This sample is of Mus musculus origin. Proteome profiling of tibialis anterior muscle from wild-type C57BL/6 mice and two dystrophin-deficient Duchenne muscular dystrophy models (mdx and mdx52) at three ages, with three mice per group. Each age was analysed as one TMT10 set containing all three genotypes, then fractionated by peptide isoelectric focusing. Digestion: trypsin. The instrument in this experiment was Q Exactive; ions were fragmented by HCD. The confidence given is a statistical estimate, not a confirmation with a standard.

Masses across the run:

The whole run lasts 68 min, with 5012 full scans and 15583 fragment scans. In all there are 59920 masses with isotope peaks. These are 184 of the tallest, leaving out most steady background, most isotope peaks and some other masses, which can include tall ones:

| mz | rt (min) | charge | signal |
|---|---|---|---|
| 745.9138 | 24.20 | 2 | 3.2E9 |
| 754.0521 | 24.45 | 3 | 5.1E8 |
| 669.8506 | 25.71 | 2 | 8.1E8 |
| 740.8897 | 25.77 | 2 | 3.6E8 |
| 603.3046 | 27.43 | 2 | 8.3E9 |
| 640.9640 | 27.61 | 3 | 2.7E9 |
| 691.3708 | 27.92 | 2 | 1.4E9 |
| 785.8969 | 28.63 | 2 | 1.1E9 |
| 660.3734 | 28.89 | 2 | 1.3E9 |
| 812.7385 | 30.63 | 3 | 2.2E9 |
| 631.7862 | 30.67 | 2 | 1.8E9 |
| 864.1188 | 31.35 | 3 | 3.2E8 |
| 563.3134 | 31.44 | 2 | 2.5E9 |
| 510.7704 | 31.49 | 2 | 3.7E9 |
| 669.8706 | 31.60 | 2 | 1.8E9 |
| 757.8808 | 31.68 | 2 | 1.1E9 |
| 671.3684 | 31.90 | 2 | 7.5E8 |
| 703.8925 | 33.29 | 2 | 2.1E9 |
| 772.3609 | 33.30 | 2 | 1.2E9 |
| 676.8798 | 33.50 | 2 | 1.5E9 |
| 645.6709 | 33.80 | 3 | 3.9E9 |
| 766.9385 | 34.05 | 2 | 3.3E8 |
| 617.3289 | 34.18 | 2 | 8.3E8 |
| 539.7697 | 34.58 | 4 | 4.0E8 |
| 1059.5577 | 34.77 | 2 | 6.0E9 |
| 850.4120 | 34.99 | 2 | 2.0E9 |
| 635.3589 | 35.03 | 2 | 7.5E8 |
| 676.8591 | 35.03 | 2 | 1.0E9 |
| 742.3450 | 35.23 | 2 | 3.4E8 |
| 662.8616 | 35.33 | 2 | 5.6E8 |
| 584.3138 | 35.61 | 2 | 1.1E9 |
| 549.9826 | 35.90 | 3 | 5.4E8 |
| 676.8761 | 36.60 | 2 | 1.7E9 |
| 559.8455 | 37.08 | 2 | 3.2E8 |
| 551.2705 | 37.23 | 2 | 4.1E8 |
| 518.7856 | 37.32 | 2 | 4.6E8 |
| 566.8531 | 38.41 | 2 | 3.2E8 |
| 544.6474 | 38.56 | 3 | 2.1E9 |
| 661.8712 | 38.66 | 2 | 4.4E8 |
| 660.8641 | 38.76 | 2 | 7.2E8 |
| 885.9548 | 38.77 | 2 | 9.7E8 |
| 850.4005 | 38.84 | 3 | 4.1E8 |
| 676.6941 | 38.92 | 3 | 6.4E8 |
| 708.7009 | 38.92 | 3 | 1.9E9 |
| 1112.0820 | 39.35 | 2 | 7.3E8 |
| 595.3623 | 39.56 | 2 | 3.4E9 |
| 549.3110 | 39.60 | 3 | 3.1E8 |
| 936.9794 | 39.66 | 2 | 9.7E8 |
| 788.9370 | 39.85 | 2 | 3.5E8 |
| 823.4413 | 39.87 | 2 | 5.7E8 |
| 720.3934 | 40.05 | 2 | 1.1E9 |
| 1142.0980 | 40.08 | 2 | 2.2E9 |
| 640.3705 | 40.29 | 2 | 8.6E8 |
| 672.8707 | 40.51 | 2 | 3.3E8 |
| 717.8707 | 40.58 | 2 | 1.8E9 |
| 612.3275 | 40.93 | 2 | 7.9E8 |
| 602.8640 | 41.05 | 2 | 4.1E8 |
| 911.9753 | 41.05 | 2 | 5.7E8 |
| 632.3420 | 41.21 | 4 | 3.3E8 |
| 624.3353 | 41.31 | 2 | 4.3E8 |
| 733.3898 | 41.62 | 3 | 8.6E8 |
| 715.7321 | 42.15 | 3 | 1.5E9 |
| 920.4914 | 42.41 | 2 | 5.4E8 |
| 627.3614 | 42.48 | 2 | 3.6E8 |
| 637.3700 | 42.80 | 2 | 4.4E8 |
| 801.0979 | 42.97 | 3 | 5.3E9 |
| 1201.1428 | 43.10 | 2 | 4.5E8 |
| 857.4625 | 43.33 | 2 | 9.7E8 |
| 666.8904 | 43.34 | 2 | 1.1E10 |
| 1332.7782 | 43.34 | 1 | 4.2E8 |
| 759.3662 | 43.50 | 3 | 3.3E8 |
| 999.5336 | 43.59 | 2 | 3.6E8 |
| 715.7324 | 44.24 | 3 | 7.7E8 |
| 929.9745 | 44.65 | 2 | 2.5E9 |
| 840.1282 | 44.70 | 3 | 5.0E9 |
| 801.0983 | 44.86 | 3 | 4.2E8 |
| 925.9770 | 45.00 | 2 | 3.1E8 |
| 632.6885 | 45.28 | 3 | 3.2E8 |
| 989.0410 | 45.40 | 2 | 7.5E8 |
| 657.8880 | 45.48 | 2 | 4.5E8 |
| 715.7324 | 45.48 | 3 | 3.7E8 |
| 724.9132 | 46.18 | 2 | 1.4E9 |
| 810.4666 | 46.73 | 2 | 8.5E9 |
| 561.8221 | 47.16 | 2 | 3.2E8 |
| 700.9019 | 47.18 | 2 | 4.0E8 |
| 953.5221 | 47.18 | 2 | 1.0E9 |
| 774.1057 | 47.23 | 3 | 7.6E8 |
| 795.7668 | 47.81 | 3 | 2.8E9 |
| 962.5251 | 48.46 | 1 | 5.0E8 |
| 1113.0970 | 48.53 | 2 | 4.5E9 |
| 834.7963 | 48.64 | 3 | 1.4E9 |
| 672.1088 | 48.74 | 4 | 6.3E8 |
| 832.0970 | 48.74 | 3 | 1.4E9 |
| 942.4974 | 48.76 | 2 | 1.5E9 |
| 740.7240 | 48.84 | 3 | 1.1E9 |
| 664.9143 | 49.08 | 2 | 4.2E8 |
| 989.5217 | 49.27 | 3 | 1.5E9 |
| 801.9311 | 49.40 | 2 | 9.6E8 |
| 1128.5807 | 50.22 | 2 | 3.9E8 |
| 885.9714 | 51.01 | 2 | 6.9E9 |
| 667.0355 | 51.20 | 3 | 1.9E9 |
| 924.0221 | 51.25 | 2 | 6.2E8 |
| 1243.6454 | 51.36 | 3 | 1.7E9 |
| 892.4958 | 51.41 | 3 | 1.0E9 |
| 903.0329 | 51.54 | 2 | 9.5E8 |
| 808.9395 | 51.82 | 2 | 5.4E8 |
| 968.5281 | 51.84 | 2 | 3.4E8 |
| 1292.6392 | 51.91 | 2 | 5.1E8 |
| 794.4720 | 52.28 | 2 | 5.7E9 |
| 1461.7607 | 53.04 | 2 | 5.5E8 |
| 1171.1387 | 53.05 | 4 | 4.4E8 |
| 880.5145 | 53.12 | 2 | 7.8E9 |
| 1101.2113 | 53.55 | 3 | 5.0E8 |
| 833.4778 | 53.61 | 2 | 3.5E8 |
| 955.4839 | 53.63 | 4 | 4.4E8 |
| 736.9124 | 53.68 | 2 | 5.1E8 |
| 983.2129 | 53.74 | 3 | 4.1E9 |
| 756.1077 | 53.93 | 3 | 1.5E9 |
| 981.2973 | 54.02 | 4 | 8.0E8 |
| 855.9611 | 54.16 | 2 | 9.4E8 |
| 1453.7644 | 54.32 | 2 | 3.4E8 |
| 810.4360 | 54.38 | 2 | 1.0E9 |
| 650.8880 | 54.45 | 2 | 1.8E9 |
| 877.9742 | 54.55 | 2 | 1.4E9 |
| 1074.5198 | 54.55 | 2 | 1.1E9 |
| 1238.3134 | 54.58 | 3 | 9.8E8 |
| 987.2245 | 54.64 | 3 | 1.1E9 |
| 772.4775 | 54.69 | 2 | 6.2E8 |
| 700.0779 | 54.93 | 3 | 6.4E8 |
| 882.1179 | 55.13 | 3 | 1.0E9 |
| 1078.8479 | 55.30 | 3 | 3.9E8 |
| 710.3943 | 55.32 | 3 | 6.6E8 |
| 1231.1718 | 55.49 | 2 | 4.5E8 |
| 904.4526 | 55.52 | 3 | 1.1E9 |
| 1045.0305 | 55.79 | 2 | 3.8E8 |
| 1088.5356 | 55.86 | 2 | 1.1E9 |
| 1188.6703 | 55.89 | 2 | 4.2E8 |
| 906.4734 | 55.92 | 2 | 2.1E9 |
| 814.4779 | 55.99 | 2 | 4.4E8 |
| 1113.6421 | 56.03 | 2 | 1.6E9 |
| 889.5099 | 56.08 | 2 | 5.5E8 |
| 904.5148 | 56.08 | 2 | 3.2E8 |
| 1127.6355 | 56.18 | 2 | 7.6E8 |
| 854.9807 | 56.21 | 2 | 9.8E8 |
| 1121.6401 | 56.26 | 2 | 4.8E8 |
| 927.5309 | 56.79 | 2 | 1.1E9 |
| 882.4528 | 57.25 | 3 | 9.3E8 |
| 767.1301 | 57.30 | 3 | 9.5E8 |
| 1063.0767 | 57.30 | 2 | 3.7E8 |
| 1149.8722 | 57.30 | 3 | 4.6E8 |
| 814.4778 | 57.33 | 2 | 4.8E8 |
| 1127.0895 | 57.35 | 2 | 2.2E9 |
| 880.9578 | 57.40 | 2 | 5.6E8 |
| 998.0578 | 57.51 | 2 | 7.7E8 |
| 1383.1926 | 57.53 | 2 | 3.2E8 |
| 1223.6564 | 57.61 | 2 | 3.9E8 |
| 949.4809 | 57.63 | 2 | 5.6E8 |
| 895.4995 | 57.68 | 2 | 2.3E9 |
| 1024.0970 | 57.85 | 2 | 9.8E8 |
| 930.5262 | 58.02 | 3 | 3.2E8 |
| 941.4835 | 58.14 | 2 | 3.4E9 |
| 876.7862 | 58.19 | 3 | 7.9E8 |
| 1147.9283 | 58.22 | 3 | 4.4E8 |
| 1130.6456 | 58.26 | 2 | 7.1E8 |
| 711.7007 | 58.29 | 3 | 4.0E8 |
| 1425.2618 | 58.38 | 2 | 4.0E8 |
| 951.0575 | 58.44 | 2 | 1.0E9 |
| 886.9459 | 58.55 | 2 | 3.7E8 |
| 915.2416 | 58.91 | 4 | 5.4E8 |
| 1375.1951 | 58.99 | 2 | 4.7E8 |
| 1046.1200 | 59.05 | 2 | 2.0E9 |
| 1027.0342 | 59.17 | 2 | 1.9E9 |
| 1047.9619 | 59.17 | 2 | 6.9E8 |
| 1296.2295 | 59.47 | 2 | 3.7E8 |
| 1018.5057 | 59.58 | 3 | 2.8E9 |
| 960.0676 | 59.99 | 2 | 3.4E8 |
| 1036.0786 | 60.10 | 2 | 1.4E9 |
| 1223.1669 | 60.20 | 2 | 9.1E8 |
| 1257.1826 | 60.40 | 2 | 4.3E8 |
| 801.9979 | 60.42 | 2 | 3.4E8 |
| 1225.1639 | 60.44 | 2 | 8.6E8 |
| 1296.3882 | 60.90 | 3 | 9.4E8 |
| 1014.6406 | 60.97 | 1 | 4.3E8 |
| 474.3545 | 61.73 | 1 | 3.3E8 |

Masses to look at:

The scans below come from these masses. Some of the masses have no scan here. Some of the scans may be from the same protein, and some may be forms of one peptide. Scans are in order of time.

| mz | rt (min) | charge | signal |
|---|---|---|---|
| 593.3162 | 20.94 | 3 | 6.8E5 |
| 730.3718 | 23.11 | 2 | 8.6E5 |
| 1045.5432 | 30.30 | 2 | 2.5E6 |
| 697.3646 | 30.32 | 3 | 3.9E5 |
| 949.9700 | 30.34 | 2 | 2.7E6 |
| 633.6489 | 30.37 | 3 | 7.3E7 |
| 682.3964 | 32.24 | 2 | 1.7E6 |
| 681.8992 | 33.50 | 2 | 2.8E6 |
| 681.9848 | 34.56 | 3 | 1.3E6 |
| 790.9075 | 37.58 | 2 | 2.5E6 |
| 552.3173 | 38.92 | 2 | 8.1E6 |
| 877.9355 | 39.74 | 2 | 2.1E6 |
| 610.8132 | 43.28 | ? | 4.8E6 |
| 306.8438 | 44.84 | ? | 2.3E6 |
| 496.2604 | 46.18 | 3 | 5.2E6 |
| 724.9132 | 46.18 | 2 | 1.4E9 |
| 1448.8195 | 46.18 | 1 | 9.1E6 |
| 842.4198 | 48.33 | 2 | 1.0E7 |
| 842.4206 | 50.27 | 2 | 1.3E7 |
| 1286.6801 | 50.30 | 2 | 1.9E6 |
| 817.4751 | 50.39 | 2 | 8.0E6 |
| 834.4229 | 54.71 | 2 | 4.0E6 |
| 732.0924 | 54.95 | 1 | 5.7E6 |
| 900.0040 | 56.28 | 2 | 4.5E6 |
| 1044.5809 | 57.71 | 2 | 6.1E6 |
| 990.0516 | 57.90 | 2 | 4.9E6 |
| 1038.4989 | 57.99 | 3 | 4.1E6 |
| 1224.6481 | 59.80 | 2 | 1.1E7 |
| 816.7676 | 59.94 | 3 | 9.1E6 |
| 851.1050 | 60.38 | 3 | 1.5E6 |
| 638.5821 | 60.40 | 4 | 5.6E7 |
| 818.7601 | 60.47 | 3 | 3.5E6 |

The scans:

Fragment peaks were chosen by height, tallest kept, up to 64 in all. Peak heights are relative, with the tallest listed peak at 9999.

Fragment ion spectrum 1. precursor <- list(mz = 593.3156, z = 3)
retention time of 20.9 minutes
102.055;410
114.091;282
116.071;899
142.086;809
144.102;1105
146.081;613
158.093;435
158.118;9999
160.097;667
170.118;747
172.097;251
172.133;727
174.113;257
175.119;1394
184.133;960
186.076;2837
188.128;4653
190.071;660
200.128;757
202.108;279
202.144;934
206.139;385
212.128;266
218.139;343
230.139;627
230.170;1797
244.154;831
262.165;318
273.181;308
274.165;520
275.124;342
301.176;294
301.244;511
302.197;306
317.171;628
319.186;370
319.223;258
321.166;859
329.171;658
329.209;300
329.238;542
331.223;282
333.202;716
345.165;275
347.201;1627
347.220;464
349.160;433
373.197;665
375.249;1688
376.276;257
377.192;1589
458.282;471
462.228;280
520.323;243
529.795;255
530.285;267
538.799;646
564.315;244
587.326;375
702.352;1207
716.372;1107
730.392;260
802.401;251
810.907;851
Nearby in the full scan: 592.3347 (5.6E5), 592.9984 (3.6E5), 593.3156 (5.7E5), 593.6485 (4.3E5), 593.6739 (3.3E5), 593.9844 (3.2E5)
Possible sequences:
#1 (+229.16)-VEEDQK(+229.16)EDATR - 99%
Explained peaks:
102.06  Imm-E
158.09  y1-NH3+
175.12  y1+
230.17  tag ion
301.24  a1+
329.24  b1+
347.20  y3+
458.28  b2+
462.23  y4+
529.80  y7-H2O++
530.29  y7-NH3++
538.80  y7++
587.33  b3+
702.35  b4+
716.37  b8++

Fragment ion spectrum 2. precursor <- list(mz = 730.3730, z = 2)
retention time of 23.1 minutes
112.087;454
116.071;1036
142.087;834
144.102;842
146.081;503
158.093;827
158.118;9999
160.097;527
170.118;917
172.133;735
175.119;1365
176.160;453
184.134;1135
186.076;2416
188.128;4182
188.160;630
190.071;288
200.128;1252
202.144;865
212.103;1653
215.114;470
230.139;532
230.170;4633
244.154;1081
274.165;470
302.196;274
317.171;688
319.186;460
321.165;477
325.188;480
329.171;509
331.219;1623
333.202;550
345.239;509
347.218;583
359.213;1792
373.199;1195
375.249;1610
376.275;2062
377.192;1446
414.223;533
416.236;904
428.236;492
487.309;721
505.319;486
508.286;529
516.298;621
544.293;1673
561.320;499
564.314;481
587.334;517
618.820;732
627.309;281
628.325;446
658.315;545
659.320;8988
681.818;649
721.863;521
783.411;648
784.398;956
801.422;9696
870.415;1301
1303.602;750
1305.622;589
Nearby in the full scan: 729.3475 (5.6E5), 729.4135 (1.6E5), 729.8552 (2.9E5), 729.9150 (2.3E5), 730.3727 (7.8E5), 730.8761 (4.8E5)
Possible sequences:
#1 (+229.16)-EGQDPNLSSAGR - 99%
Explained peaks:
112.09  Imm-R-NH3
158.09  y1-NH3+
175.12  y1+
215.11  y2-NH3+
230.17  tag ion
325.19  int PNL
331.22  a1+
359.21  b1+
416.24  b2+
516.30  a3+
544.29  b3+
659.32  b4+
721.86  precursor-NH3++
783.41  y8-H2O+
784.40  y8-NH3+
801.42  y8+
870.42  b6+

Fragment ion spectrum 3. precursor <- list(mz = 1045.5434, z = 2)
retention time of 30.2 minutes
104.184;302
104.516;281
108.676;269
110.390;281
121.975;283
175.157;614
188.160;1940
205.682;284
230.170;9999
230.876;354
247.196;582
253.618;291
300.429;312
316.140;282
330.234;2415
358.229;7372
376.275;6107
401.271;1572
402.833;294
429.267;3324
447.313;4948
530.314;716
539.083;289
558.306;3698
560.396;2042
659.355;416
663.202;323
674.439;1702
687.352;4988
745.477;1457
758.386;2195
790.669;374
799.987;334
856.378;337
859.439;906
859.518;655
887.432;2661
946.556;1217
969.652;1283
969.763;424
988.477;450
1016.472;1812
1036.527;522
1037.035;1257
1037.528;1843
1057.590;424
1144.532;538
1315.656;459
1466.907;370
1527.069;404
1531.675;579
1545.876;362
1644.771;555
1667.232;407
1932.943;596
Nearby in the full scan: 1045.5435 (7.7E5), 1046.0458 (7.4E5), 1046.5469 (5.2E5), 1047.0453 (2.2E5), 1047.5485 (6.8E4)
Possible sequences:
#1 (+229.16)-QAEEAEEQSNANLAK(+229.16) - 99%
Explained peaks:
230.17  tag ion
330.23  a1+
358.23  b1+
376.28  y1+
401.27  a2+
429.27  b2+
447.31  y2+
530.31  a3+
558.31  b3+
560.40  y3+
659.36  a4+
674.44  y4+
687.35  b4+
745.48  y5+
758.39  b5+
859.44  a6+
859.52  y6+
887.43  b6+
946.56  y7+
988.48  a7+
1016.47  b7+
1036.53  precursor-H2O++
1037.04  precursor-NH3++
1037.53  precursor-NH3++ 13C
1057.59  y8-NH3+
1144.53  b8+

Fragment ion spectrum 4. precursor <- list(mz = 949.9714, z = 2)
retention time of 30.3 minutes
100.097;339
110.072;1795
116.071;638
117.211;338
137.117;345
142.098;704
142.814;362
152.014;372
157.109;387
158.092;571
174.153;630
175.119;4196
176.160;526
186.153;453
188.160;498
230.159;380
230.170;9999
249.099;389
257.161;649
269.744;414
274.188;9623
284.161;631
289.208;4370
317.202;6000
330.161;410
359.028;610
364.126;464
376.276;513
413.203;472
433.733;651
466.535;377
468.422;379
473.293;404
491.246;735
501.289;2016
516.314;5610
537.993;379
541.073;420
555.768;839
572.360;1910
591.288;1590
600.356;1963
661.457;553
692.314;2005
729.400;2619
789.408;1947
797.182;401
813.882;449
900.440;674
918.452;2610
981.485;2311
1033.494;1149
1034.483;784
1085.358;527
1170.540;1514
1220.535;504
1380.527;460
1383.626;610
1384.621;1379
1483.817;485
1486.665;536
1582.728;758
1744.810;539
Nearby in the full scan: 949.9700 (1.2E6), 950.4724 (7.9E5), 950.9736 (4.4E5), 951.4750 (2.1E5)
Possible sequences:
#1 (+229.16)-SPSVEHDEASDLEVR - 99%
Explained peaks:
110.07  Imm-H
157.11  y1-H2O+
158.09  y1-NH3+
175.12  y1+
230.17  tag ion
257.16  y2-NH3+
274.19  y2+
284.16  int PSV
289.21  a1+
317.20  b1+
413.20  int PSVE
473.29  a3+
491.25  b7++
501.29  b3+
516.31  y4+
555.77  b8++
572.36  a4+
591.29  b9++
600.36  b4+
692.31  b11++
729.40  b5+
789.41  y7+
900.44  y8-H2O+
918.45  y8+
981.49  b7+
1170.54  y10+
1383.63  b11+
1582.73  y14+

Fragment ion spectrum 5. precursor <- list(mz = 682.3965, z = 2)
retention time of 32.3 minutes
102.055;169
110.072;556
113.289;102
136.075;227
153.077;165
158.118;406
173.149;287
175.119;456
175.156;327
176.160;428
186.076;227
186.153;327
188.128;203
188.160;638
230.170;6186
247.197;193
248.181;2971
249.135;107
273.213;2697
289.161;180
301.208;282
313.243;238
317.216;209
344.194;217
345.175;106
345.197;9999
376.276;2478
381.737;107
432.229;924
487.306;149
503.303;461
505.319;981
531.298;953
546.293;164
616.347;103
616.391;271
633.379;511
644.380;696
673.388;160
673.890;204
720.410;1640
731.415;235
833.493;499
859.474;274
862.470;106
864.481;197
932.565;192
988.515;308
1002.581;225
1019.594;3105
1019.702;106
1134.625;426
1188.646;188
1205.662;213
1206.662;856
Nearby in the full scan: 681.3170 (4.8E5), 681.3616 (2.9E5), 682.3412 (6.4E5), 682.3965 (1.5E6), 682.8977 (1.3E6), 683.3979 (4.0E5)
Possible sequences:
#1 (+229.16)-N(+0.98)SVISQEK(+229.16) - 99%
Explained peaks:
102.06  Imm-E
230.17  tag ion
345.20  b1+
376.28  y1+
432.23  b2+
487.31  y2-H2O+
503.30  a3+
505.32  y2+
531.30  b3+
616.35  y3-NH3+
616.39  a4+
633.38  y3+
644.38  b4+
673.39  precursor-H2O++
673.89  precursor-H2O++ 13C
720.41  y4+
731.42  b5+
833.49  y5+
859.47  b6+
932.57  y6+
988.52  b7+
1019.59  y7+

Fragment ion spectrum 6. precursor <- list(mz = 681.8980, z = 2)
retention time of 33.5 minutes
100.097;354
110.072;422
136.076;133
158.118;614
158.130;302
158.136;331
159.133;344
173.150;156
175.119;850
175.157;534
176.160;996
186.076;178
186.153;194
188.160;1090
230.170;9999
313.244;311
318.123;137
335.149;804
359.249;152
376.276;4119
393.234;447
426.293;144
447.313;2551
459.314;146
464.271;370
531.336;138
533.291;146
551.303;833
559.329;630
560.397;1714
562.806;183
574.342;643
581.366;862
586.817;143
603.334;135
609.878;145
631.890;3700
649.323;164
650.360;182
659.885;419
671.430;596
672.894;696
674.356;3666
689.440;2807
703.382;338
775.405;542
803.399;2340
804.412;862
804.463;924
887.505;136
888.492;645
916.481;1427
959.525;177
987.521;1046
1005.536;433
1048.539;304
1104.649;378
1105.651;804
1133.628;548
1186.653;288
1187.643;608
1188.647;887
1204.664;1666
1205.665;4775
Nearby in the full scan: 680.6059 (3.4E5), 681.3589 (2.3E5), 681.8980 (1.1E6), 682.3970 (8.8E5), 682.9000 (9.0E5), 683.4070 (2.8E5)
Possible sequences:
#1 (+229.16)-TK(+100.02)DELAK(+229.16) - 90%
Explained peaks:
230.17  tag ion
359.25  y1-NH3+
376.28  y1+
447.31  y2+
531.34  a2+
559.33  b2+
560.40  y3+
671.43  y4-H2O+
672.89  precursor-H2O++
674.36  b3+
689.44  y4+
775.41  a4+
803.40  b4+
804.46  y5+
888.49  a5+
916.48  b5+
959.53  a6+
987.52  b6+

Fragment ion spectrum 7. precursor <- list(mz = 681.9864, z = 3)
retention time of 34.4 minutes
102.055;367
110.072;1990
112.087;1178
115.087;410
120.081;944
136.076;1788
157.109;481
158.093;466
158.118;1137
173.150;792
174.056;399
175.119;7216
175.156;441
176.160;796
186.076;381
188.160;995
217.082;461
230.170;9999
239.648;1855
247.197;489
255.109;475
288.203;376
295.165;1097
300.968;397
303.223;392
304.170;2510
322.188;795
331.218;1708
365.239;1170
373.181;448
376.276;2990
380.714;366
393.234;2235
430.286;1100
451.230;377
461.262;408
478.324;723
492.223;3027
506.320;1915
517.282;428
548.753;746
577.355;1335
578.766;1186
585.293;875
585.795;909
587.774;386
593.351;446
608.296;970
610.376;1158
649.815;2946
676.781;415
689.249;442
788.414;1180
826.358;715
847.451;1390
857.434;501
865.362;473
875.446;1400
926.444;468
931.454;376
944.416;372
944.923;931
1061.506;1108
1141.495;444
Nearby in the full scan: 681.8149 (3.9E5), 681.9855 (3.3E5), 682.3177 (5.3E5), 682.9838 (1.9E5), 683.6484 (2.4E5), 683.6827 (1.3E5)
Possible sequences:
#1 (+229.16)-YLAD(-18.01)GGSADTC(+57.02)DEFRR - 60%
#2 (+229.16)-YLADGGS(-18.01)ADTC(+57.02)DEFRR - 15%
#3 (+229.16)-YLADGGSAD(-18.01)TC(+57.02)DEFRR - 5%
Explained peaks under the best match:
102.06  Imm-E
112.09  Imm-R-NH3
120.08  Imm-F
136.08  Imm-Y
157.11  y1-H2O+
158.09  y1-NH3+
175.12  y1+
217.08  int DT
230.17  tag ion
239.65  y3++
295.17  y4-H2O++
304.17  y4++
331.22  y2+
365.24  a1+
393.23  b1+
461.26  y3-NH3+
478.32  a2+
492.22  y7++
506.32  b2+
577.36  b3+
676.78  y12-H2O++
788.41  b6+
826.36  y15++
847.45  a7+
857.43  b7-H2O+
865.36  y6-NH3+
875.45  b7+
1061.51  b9+

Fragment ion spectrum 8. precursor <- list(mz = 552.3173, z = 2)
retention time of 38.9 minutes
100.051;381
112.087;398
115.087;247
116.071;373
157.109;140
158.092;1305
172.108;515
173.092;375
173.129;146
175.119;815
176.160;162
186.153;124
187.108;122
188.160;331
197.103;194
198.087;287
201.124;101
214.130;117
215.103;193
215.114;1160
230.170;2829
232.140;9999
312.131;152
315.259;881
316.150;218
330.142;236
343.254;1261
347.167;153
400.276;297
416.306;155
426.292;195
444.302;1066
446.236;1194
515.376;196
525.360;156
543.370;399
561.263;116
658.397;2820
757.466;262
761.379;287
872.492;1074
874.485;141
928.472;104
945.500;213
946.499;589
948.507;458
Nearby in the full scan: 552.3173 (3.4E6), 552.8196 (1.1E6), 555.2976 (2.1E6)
Possible sequences:
#1 (+229.16)-LTVDVDGR - 99%
Explained peaks:
112.09  Imm-R-NH3
157.11  y1-H2O+
158.09  y1-NH3+
173.13  int TV-CO
175.12  y1+
187.11  int VD-CO
201.12  int TV
214.13  y2-H2O+
215.10  int VD
215.11  y2-NH3+
230.17  tag ion
232.14  y2+
315.26  a1+
316.15  int TVD
330.14  y3-NH3+
343.25  b1+
347.17  y3+
416.31  a2+
426.29  b2-H2O+
444.30  b2+
446.24  y4+
515.38  a3+
525.36  b3-H2O+
543.37  b3+
561.26  y5+
658.40  b4+
757.47  b5+
761.38  y7+
872.49  b6+

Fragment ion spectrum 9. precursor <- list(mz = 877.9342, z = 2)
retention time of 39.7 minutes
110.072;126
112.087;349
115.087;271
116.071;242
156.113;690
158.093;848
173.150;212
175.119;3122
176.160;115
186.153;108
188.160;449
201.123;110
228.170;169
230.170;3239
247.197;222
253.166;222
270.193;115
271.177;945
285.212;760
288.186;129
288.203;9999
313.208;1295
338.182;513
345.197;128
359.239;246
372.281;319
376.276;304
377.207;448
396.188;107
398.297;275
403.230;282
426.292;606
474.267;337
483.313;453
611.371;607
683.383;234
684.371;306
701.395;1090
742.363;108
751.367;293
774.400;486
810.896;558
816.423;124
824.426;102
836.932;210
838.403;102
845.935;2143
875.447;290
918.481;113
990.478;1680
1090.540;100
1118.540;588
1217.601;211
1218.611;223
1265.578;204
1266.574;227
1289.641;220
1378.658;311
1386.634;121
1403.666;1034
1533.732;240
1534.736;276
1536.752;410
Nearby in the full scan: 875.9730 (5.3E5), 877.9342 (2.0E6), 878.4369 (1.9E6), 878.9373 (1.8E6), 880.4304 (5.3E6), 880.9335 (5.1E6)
Possible sequences:
#1 (+229.16)-M(+15.99)LGQM(+31.99)TDQVADLR - 90%
Explained peaks:
112.09  Imm-R-NH3
158.09  y1-NH3+
175.12  y1+
230.17  tag ion
270.19  y2-H2O+
271.18  y2-NH3+
288.20  y2+
377.21  b1+
403.23  y3+
426.29  b2-CH4SO+
474.27  y4+
483.31  b3-CH4SO+
611.37  b4-CH4SO+
683.38  y6-H2O+
684.37  y6-NH3+
701.40  y6+
774.40  b5-CH4SO+
816.42  y7+
838.40  b5+
845.94  precursor-CH4SO++
875.45  b6-CH4SO+
990.48  b7-CH4SO+
1118.54  b8-CH4SO+
1217.60  b9-CH4SO+
1218.61  b9-CH4SO+ 13C
1265.58  y11+
1266.57  y11+ 13C
1378.66  y12+
1403.67  b11-CH4SO+

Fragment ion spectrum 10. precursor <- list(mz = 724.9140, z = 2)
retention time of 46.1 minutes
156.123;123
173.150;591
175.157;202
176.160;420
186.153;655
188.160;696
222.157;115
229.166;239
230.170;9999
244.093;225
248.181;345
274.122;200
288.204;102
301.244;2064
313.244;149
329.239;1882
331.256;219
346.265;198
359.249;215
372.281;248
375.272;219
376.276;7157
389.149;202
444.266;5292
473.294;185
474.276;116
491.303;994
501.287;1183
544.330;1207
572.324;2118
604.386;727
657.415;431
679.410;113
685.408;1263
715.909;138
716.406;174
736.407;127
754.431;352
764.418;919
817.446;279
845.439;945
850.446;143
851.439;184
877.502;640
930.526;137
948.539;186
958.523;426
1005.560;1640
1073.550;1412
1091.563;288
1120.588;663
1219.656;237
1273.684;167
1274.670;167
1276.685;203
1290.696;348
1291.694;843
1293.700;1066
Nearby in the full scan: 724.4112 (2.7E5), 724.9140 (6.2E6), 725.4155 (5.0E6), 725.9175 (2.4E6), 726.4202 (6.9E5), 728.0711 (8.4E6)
Possible sequences:
#1 (+229.16)-VDGALC(+57.02)LDK(+229.16) - 99%
Explained peaks:
230.17  tag ion
244.09  int DGA
274.12  int LC(+57.02)
301.24  a1+
329.24  b1+
359.25  y1-NH3+
376.28  y1+
389.15  int C(+57.02)LD
444.27  b2+
473.29  a3+
474.28  y2-NH3+
491.30  y2+
501.29  b3+
544.33  a4+
572.32  b4+
604.39  y3+
657.42  a5+
685.41  b5+
715.91  precursor-H2O++
716.41  precursor-NH3++
764.42  y4+
817.45  a6+
845.44  b6+
877.50  y5+
930.53  y6-H2O+
948.54  y6+
958.52  b7+
1005.56  y7+
1073.55  b8+
1120.59  y8+

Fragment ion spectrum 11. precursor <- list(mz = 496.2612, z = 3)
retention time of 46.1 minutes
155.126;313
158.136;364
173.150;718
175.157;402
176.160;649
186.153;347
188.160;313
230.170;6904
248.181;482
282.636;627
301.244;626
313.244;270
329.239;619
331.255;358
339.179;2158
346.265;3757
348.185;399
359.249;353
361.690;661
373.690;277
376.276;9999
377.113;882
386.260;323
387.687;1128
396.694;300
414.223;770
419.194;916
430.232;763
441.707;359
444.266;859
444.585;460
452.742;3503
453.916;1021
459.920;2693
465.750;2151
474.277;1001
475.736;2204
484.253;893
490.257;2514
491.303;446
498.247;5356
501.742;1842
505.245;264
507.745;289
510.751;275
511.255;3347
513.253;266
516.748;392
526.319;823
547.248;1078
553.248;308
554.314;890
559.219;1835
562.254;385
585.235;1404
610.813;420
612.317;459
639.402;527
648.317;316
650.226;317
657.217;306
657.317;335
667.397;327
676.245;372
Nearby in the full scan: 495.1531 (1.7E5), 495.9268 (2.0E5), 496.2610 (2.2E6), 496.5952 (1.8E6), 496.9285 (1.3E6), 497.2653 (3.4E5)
Possible sequences: not identified

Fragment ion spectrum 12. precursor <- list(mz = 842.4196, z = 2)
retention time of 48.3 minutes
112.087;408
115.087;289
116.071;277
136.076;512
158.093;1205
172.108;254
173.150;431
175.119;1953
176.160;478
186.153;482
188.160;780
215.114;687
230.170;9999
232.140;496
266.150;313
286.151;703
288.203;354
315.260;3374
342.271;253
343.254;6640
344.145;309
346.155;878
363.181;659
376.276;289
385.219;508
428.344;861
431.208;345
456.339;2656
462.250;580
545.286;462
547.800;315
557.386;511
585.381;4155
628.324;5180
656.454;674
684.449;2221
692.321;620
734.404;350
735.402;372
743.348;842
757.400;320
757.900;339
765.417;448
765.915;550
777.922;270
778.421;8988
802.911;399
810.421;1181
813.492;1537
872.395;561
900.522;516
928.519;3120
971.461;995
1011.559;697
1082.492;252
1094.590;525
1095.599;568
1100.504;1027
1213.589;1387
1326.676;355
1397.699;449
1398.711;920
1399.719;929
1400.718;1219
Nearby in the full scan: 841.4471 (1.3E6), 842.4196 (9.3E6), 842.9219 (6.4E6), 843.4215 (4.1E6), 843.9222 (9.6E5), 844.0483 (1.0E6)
Possible sequences:
#1 (+229.16)-LIEVEDM(+15.99)M(+15.99)VMGR - 99%
Explained peaks:
112.09  Imm-R-NH3
158.09  y1-NH3+
175.12  y1+
215.11  y2-NH3+
230.17  tag ion
232.14  y2+
315.26  a1+
343.25  b1+
344.15  int VED
346.16  y3-NH3+
363.18  y3+
428.34  a2+
456.34  b2+
462.25  y4+
545.29  y5-CH4SO+
557.39  a3+
585.38  b3+
656.45  a4+
684.45  b4+
692.32  y6-CH4SO+
810.42  precursor-CH4SO++
813.49  b5+
900.52  a6+
928.52  b6+
1011.56  b7-CH4SO+

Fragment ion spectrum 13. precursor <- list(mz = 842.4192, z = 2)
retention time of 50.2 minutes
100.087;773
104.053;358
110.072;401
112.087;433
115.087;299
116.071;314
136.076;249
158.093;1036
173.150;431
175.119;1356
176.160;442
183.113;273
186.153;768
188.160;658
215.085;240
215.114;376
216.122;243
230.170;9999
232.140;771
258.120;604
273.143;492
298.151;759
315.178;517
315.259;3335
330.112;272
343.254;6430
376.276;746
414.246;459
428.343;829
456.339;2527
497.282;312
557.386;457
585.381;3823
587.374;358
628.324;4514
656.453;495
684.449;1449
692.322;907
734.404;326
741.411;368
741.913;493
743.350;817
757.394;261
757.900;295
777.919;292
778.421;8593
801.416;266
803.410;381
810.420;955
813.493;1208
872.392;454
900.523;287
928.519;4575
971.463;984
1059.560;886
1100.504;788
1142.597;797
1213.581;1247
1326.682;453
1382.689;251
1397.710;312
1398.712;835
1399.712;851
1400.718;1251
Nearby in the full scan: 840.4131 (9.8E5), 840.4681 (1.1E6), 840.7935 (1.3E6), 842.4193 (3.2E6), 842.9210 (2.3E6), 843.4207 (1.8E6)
The same precursor as scan 12, but 2 min later. A modification may sit on another residue here, which would move the fragments between the two sites. The peaks in common include scan 12's b1+, b2+, b3+, b4+, b5+, b6+, y1+ and y2+.
Possible sequences:
#1 (+229.16)-LIEVEDMM(+15.99)VM(+15.99)GR - 85%
#2 (+229.16)-LIEVEDM(+15.99)M(+15.99)VMGR - 10%
Explained peaks under the best match:
104.05  Imm-M
112.09  Imm-R-NH3
158.09  y1-NH3+
175.12  y1+
215.11  y2-NH3+
230.17  tag ion
232.14  y2+
315.18  y3-CH4SO+
315.26  a1+
343.25  b1+
414.25  y4-CH4SO+
428.34  a2+
456.34  b2+
557.39  a3+
585.38  b3+
656.45  a4+
684.45  b4+
692.32  y6-CH4SO+
810.42  precursor-CH4SO++
813.49  b5+
900.52  a6+
928.52  b6+
1059.56  b7+
1142.60  b8-CH4SO+

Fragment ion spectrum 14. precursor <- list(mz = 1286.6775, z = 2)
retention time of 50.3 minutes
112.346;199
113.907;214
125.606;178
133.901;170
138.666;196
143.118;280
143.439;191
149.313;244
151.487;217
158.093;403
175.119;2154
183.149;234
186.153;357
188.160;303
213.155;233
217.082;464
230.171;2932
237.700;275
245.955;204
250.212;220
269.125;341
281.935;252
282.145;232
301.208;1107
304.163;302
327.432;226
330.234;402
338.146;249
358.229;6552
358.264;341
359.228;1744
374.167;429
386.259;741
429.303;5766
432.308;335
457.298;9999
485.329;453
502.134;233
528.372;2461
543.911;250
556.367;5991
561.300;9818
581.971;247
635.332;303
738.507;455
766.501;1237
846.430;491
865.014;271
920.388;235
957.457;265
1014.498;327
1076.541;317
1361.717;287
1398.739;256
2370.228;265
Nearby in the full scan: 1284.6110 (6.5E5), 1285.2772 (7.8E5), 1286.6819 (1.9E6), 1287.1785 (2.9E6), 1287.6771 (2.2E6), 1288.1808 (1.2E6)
Possible sequences: no confident match

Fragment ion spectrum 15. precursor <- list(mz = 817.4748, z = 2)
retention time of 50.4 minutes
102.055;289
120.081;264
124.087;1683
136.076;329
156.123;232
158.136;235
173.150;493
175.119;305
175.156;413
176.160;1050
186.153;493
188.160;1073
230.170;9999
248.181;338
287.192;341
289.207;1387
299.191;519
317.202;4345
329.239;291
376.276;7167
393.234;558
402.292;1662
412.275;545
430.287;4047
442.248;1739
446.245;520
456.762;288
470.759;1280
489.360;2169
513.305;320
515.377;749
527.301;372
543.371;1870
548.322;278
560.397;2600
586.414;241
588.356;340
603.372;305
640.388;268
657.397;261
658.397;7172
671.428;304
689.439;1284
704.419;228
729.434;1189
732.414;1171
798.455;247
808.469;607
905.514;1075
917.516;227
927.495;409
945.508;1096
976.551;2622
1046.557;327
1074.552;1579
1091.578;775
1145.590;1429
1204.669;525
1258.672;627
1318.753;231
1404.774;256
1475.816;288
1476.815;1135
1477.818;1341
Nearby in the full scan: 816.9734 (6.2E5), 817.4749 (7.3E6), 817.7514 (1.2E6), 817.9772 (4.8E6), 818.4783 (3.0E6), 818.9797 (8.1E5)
Possible sequences:
#1 (+229.16)-SLLDASEEAIK(+229.16) - 99%
Explained peaks:
102.06  Imm-E
230.17  tag ion
289.21  a1+
317.20  b1+
376.28  y1+
402.29  a2+
412.28  b2-H2O+
430.29  b2+
489.36  y2+
515.38  a3+
543.37  b3+
560.40  y3+
640.39  b4-H2O+
658.40  b4+
671.43  y4-H2O+
689.44  y4+
729.43  b5+
798.46  b6-H2O+
808.47  precursor-H2O++
905.51  y6+
917.52  a7+
927.50  b7-H2O+
945.51  b7+
976.55  y7+
1046.56  a8+
1074.55  b8+
1091.58  y8+
1145.59  b9+
1204.67  y9+
1258.67  b10+

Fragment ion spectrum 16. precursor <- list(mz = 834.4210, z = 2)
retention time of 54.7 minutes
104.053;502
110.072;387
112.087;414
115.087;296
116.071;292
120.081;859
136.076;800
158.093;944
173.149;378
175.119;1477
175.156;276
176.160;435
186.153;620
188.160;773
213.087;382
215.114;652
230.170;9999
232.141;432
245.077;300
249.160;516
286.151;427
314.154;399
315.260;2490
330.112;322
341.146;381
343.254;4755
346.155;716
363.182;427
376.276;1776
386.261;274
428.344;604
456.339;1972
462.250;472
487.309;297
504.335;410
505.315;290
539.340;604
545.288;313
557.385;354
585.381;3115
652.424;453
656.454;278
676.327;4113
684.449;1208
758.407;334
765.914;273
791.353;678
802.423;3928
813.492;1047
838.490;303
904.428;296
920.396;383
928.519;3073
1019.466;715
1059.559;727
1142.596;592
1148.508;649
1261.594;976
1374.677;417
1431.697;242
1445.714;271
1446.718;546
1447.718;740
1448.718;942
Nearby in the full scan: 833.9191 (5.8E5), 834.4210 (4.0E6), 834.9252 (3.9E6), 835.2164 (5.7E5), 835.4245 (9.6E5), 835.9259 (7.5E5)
Relative to scan 13, this peptide measures about 16.00 Da lighter. Shared peaks include scan 13's b2+, b3+, b4+, b5+, b6+, b7+, y1+ and y2+.
Possible sequences:
#1 (+229.16)-LIEVEDMM(+15.99)VMGR - 90%
#2 (+229.16)-LIEVEDM(+15.99)MVMGR - 10%
Explained peaks under the best match:
104.05  Imm-M
112.09  Imm-R-NH3
158.09  y1-NH3+
175.12  y1+
215.11  y2-NH3+
230.17  tag ion
232.14  y2+
315.26  a1+
343.25  b1+
346.16  y3-NH3+
363.18  y3+
428.34  a2+
456.34  b2+
462.25  y4+
545.29  y5-CH4SO+
557.39  a3+
585.38  b3+
656.45  a4+
676.33  y6-CH4SO+
684.45  b4+
791.35  y7-CH4SO+
802.42  precursor-CH4SO++
813.49  b5+
920.40  y8-CH4SO+
928.52  b6+
1019.47  y9-CH4SO+
1059.56  b7+
1142.60  b8-CH4SO+
1148.51  y10-CH4SO+
1261.59  y11-CH4SO+

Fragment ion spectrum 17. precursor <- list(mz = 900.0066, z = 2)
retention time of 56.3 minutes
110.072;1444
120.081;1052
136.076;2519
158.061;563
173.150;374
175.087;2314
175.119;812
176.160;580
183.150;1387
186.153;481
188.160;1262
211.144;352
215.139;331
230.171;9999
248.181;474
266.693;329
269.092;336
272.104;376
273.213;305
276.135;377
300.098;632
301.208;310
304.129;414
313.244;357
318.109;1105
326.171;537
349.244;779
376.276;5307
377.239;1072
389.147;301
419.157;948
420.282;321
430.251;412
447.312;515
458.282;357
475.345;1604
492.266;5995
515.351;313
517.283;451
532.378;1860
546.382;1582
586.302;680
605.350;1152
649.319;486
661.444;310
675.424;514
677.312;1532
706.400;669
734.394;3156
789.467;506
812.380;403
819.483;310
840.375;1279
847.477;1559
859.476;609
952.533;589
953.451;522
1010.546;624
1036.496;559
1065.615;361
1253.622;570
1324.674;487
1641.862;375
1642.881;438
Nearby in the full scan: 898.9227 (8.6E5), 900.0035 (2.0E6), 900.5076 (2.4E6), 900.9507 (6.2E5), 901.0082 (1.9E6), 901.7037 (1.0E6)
Possible sequences:
#1 (+229.16)-FDLELYNEAVK(+229.16) - 99%
Explained peaks:
120.08  Imm-F
136.08  Imm-Y
230.17  tag ion
349.24  a1+
376.28  y1+
377.24  b1+
475.35  y2+
492.27  b2+
546.38  y3+
605.35  b3+
675.42  y4+
706.40  a4+
734.39  b4+
789.47  y5+
819.48  a5+
847.48  b5+
952.53  y6+
1010.55  b6+
1065.62  y7+
1253.62  b8+
1324.67  b9+

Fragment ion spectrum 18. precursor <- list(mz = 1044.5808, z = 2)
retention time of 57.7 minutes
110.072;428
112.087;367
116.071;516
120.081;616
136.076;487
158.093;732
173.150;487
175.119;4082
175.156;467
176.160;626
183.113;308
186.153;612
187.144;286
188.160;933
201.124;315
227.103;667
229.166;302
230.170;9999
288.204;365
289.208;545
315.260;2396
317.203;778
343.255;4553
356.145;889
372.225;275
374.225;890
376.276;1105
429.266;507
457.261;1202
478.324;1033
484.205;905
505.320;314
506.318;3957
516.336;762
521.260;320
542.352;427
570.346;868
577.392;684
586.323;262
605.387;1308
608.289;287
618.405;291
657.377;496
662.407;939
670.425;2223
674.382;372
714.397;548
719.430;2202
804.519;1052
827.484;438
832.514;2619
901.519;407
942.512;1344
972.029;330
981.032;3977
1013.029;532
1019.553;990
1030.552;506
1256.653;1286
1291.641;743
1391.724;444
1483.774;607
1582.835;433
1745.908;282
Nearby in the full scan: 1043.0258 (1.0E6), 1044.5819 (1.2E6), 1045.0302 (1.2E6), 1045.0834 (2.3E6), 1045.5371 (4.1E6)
Possible sequences:
#1 (+229.16)-LYVGGLPEEQVATVLDR - 99%
Explained peaks:
112.09  Imm-R-NH3
136.08  Imm-Y
158.09  y1-NH3+
175.12  y1+
183.11  int TV-H2O
201.12  int TV
227.10  int PE
230.17  tag ion
315.26  a1+
343.26  b1+
356.15  int PEE
478.32  a2+
484.21  int PEEQ
506.32  b2+
577.39  a3+
586.32  y5-NH3+
605.39  b3+
662.41  b4+
674.38  y6+
719.43  b5+
804.52  a6+
832.51  b6+
901.52  y8+
1030.55  y9+
1256.65  y11+
1483.77  y14+
1582.84  y15+
1745.91  y16+

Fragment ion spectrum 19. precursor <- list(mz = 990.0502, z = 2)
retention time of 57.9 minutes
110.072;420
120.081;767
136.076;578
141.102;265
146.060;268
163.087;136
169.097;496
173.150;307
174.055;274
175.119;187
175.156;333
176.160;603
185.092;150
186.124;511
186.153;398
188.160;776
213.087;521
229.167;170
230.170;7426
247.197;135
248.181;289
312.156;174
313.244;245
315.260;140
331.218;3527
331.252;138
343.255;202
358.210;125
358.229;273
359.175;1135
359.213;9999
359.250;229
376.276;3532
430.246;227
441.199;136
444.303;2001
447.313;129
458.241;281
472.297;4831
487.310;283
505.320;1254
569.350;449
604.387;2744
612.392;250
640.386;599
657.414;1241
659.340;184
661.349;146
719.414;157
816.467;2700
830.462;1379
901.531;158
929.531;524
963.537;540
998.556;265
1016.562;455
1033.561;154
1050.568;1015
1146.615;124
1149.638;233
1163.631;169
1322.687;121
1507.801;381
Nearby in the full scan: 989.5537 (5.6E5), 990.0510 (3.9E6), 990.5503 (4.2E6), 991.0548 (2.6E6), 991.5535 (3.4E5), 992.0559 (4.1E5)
Possible sequences:
#1 (+229.16)-ELPAW(+3.99)VSFPDVEK(+229.16) - 90%
Explained peaks:
120.08  Imm-F
141.10  int PA-CO
169.10  int PA
185.09  int PD-CO
213.09  int PD
230.17  tag ion
312.16  int PDV
331.22  a1+
359.21  b1+
359.25  y1-NH3+
376.28  y1+
441.20  int PDVE
444.30  a2+
458.24  int PAW(+3.99)V
472.30  b2+
487.31  y2-H2O+
505.32  y2+
569.35  b3+
604.39  y3+
612.39  a4+
640.39  b4+
661.35  y9-H2O++
719.41  y4+
816.47  y5+
830.46  b5+
901.53  a6+
929.53  b6+
963.54  y6+
998.56  b7-H2O+
1016.56  b7+
1050.57  y7+
1149.64  y8+
1163.63  b8+
1322.69  y9-NH3+
1507.80  y11+

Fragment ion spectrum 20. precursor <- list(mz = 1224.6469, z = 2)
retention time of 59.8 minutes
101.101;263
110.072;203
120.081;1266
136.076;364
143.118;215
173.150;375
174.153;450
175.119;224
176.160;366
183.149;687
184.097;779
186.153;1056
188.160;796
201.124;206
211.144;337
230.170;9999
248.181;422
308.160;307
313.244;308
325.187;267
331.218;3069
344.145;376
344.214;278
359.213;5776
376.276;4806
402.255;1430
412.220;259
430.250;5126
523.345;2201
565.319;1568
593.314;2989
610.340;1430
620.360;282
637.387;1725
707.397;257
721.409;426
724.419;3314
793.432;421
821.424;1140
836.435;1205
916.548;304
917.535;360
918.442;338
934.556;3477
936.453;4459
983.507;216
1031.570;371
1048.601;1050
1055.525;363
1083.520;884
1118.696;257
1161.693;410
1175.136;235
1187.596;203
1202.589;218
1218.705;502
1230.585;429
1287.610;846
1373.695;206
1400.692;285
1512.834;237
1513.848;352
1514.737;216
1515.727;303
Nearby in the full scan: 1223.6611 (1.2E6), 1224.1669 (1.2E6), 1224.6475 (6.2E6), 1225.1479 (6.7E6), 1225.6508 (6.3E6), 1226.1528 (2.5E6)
Possible sequences:
#1 (+229.16)-EAYK(+100.02)DFFGINPISNFK(+229.16) - 90%
Explained peaks:
120.08  Imm-F
136.08  Imm-Y
183.15  int PI-CO
201.12  int IS
211.14  int PI
230.17  tag ion
325.19  int INP
331.22  a1+
344.15  int K(+100.02)D
359.21  b1+
376.28  y1+
402.26  a2+
412.22  int NPIS
430.25  b2+
523.35  y2+
565.32  a3+
593.31  b3+
620.36  y3-NH3+
637.39  y3+
707.40  y4-NH3+
724.42  y4+
793.43  a4+
821.42  b4+
916.55  y6-H2O+
917.54  y6-NH3+
918.44  b5-H2O+
934.56  y6+
936.45  b5+
1031.57  y7-NH3+
1048.60  y7+
1055.53  a6+
1083.52  b6+
1161.69  y8+
1202.59  a7+
1218.71  y9+
1230.59  b7+
1287.61  b8+
1400.69  b9+
1512.83  y11+
1513.85  y11+ 13C
1514.74  b10+

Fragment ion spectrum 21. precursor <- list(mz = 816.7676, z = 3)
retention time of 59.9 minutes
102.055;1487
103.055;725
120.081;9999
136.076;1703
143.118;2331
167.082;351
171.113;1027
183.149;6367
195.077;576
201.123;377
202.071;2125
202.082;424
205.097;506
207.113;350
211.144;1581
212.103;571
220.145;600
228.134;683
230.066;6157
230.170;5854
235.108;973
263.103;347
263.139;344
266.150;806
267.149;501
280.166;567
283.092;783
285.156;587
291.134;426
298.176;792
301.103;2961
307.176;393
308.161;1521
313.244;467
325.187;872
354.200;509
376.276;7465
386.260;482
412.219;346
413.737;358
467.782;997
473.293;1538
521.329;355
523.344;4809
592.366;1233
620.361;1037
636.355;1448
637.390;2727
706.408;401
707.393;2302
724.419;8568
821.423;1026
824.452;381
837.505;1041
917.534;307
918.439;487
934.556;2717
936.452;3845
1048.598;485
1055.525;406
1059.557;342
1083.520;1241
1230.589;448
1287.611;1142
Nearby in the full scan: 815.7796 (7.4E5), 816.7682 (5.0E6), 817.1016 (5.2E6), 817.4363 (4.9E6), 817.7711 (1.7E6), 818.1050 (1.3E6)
Same neutral mass as scan 20, at another charge and at about the same time. Shared peaks include that scan's b7+, b8+, y1+, y2+, y3+, y4+, y6+ and y7+.
Possible sequences:
#1 (+229.16)-EAYK(+100.02)DFFGINPISNFK(+229.16) - 90%
Explained peaks:
102.06  Imm-E
120.08  Imm-F
136.08  Imm-Y
143.12  int GI-CO
171.11  int GI
183.15  int PI-CO
201.12  int IS
202.08  int SN
205.10  int FG
207.11  int AY-CO
211.14  int PI
212.10  int NP
228.13  int IN
230.17  tag ion
235.11  int AY
263.10  int DF
280.17  int PIS-H2O
285.16  int GIN
298.18  int PIS
325.19  int INP
354.20  y4-NH3++
376.28  y1+
412.22  int NPIS
467.78  y6++
523.34  y2+
620.36  y3-NH3+
637.39  y3+
706.41  y4-H2O+
707.39  y4-NH3+
724.42  y4+
821.42  b4+
837.51  y5+
917.53  y6-NH3+
918.44  b5-H2O+
934.56  y6+
936.45  b5+
1048.60  y7+
1055.53  a6+
1083.52  b6+
1230.59  b7+
1287.61  b8+

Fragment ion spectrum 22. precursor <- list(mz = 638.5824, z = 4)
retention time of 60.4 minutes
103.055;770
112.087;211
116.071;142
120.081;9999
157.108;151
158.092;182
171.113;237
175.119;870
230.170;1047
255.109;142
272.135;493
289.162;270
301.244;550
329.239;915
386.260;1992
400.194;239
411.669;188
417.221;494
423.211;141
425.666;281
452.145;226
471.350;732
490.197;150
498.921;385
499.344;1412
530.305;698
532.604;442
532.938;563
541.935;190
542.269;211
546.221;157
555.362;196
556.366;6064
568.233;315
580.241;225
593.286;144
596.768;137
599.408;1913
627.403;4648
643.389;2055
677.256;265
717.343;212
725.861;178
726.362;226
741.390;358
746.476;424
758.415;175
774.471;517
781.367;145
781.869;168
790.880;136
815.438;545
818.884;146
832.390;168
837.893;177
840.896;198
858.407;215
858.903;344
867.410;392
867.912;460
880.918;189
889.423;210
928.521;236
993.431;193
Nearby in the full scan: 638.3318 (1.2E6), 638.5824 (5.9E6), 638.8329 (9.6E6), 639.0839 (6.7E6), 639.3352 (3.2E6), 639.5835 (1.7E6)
Possible sequences:
#1 (+229.16)-VGIGAFPTEQINEIGDLLQNR, carrying a calcium ion in place of two protons (+37.947 Da) at an undetermined site - 90%
Explained peaks:
112.09  Imm-R-NH3
120.08  Imm-F
157.11  y1-H2O+
158.09  y1-NH3+
171.11  int GI
175.12  y1+
230.17  tag ion
272.14  y2-NH3+
289.16  y2+
301.24  a1+
329.24  b1+
386.26  b2+
400.19  y3-NH3+
417.22  y3+
452.15  int NE(+37.95)IG
471.35  a3+
499.34  b3+
530.31  y4+
542.27  y19++++
556.37  b4+
596.77  y10-NH3++
599.41  a5+
627.40  b5+
643.39  y5+
717.34  y12-NH3++
741.39  y6-NH3+
746.48  a6+
758.42  y6+
774.47  b6+
781.37  y13-H2O++
781.87  y13-H2O++ 13C
815.44  y7+
832.39  y14-NH3++
840.90  y14++
880.92  y15-NH3++
889.42  y15++
928.52  y8+

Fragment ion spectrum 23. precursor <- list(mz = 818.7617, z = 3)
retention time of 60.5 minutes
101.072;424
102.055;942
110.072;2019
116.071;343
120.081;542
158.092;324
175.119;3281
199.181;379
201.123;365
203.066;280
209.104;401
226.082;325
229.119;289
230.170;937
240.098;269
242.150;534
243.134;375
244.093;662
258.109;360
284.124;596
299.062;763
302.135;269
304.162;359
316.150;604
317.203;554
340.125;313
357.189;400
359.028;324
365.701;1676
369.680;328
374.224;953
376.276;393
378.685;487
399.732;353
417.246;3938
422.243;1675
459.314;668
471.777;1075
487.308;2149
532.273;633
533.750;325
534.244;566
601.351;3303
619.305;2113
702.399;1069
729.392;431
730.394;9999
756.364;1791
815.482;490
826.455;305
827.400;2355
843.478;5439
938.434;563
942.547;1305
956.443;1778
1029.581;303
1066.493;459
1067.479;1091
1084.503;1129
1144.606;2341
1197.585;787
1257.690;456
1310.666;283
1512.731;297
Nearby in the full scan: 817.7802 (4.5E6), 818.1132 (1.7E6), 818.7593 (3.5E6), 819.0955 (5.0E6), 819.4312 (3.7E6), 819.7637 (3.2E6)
Possible sequences:
#1 (+229.16)-SGLNELVSDLLQEAHSDLER - 99%
Explained peaks:
101.07  Imm-Q
102.06  Imm-E
110.07  Imm-H
158.09  y1-NH3+
175.12  y1+
201.12  int DL-CO
203.07  int SD
209.10  int AH
226.08  int NE-H2O
229.12  int DL
230.17  tag ion
240.10  int QE-H2O
242.15  int LQ
243.13  int EL
244.09  int NE
258.11  int QE
284.12  int VSD-H2O
302.14  int VSD
304.16  y2+
316.15  int SDL
317.20  b1+
340.13  int HSD
369.68  y6-H2O++
374.22  b2+
378.69  y6++
417.25  y3+
459.31  a3+
487.31  b3+
532.27  y4+
533.75  y9-H2O++
534.24  y9-NH3++
601.35  b4+
619.31  y5+
702.40  a5+
730.39  b5+
756.36  y6+
815.48  a6+
826.46  b6-NH3+
827.40  y7+
843.48  b6+
938.43  y8-H2O+
942.55  b7+
956.44  y8+
1029.58  b8+
1066.49  y9-H2O+
1067.48  y9-NH3+
1084.50  y9+
1144.61  b9+
1197.59  y10+
1257.69  b10+
1310.67  y11+
1512.73  y13+

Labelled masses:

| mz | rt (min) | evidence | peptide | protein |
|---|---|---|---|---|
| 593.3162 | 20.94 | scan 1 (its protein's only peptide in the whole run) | (+229.16)-VEEDQK(+229.16)EDATR | Dnajc9 (rests on one peptide) |
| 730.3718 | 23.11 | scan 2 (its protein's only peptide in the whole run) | (+229.16)-EGQDPNLSSAGR | Papln (rests on one peptide) |
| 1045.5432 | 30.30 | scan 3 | (+229.16)-QAEEAEEQSNANLAK(+229.16) | Myh8 |
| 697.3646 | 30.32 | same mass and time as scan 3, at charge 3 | (+229.16)-QAEEAEEQSNANLAK(+229.16) | Myh8 |
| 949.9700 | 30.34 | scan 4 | (+229.16)-SPSVEHDEASDLEVR | Smtnl2 |
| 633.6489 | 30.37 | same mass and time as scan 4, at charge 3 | (+229.16)-SPSVEHDEASDLEVR | Smtnl2 |
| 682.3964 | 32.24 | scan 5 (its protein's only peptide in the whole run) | (+229.16)-N(+0.98)SVISQEK(+229.16) | Entpd1 (rests on one peptide) |
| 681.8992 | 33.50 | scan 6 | (+229.16)-TK(+100.02)DELAK(+229.16) | Myh8 (or a close relative) |
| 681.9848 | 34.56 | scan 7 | (+229.16)-YLAD(-18.01)GGSADTC(+57.02)DEFRR (uncertain) | Ankrd2, if the peptide is right |
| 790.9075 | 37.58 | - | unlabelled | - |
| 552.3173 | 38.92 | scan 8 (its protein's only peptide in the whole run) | (+229.16)-LTVDVDGR | Nsun2 (rests on one peptide) |
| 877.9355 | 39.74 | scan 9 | (+229.16)-M(+15.99)LGQM(+31.99)TDQVADLR | Vcl |
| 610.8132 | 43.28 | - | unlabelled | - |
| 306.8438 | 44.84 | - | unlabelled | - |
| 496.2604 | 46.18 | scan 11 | unlabelled | - |
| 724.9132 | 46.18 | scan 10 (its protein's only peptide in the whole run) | (+229.16)-VDGALC(+57.02)LDK(+229.16) | Hpx (rests on one peptide) |
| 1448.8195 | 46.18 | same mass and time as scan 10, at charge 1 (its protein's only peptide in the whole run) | (+229.16)-VDGALC(+57.02)LDK(+229.16) | Hpx (rests on one peptide) |
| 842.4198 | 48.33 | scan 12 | (+229.16)-LIEVEDM(+15.99)M(+15.99)VMGR | Smtnl2 |
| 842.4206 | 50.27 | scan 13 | (+229.16)-LIEVEDMM(+15.99)VM(+15.99)GR (site uncertain) | Smtnl2 |
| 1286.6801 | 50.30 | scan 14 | unlabelled | - |
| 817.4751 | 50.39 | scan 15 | (+229.16)-SLLDASEEAIK(+229.16) | Vcl |
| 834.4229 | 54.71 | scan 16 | (+229.16)-LIEVEDMM(+15.99)VMGR (site uncertain) | Smtnl2 |
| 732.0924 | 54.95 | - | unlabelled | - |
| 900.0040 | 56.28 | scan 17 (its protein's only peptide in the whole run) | (+229.16)-FDLELYNEAVK(+229.16) | Rpa3 (rests on one peptide) |
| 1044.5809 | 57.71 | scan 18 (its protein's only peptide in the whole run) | (+229.16)-LYVGGLPEEQVATVLDR | Agrn (rests on one peptide) |
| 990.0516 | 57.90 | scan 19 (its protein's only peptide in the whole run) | (+229.16)-ELPAW(+3.99)VSFPDVEK(+229.16) | Esyt1 (rests on one peptide) |
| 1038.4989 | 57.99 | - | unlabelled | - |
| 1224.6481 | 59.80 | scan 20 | (+229.16)-EAYK(+100.02)DFFGINPISNFK(+229.16) | Srl |
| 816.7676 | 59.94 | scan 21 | (+229.16)-EAYK(+100.02)DFFGINPISNFK(+229.16) | Srl |
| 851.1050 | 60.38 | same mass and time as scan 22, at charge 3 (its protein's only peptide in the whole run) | (+229.16)-VGIGAFPTEQINEIGDLLQNR with a calcium ion in place of two protons (+37.947 Da) (unlocalised) | Adss1 (rests on one peptide) |
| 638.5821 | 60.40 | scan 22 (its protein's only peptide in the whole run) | (+229.16)-VGIGAFPTEQINEIGDLLQNR and a calcium ion in place of two protons (+37.947 Da), position not fixed by the fragments | Adss1 (rests on one peptide) |
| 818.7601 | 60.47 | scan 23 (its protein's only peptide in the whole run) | (+229.16)-SGLNELVSDLLQEAHSDLER | Ky (rests on one peptide) |

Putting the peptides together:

- Scans 3 and 6: 2 peptides of Myosin-8 (Myh8, P13542). These scans cover residues 862-868 and 1884-1898 of its 1937 residues. 1 of the peptides could also come from a close relative.
- Scans 4, 12, 13 and 16: 2 peptides of Smoothelin-like protein 2 (Smtnl2, Q8CI12). These scans cover residues 129-143 and 423-434 of its 456 residues.
- Scans 9 and 15: 2 peptides of Vinculin (Vcl, Q64727). These scans cover residues 327-339 and 721-731 of its 1066 residues.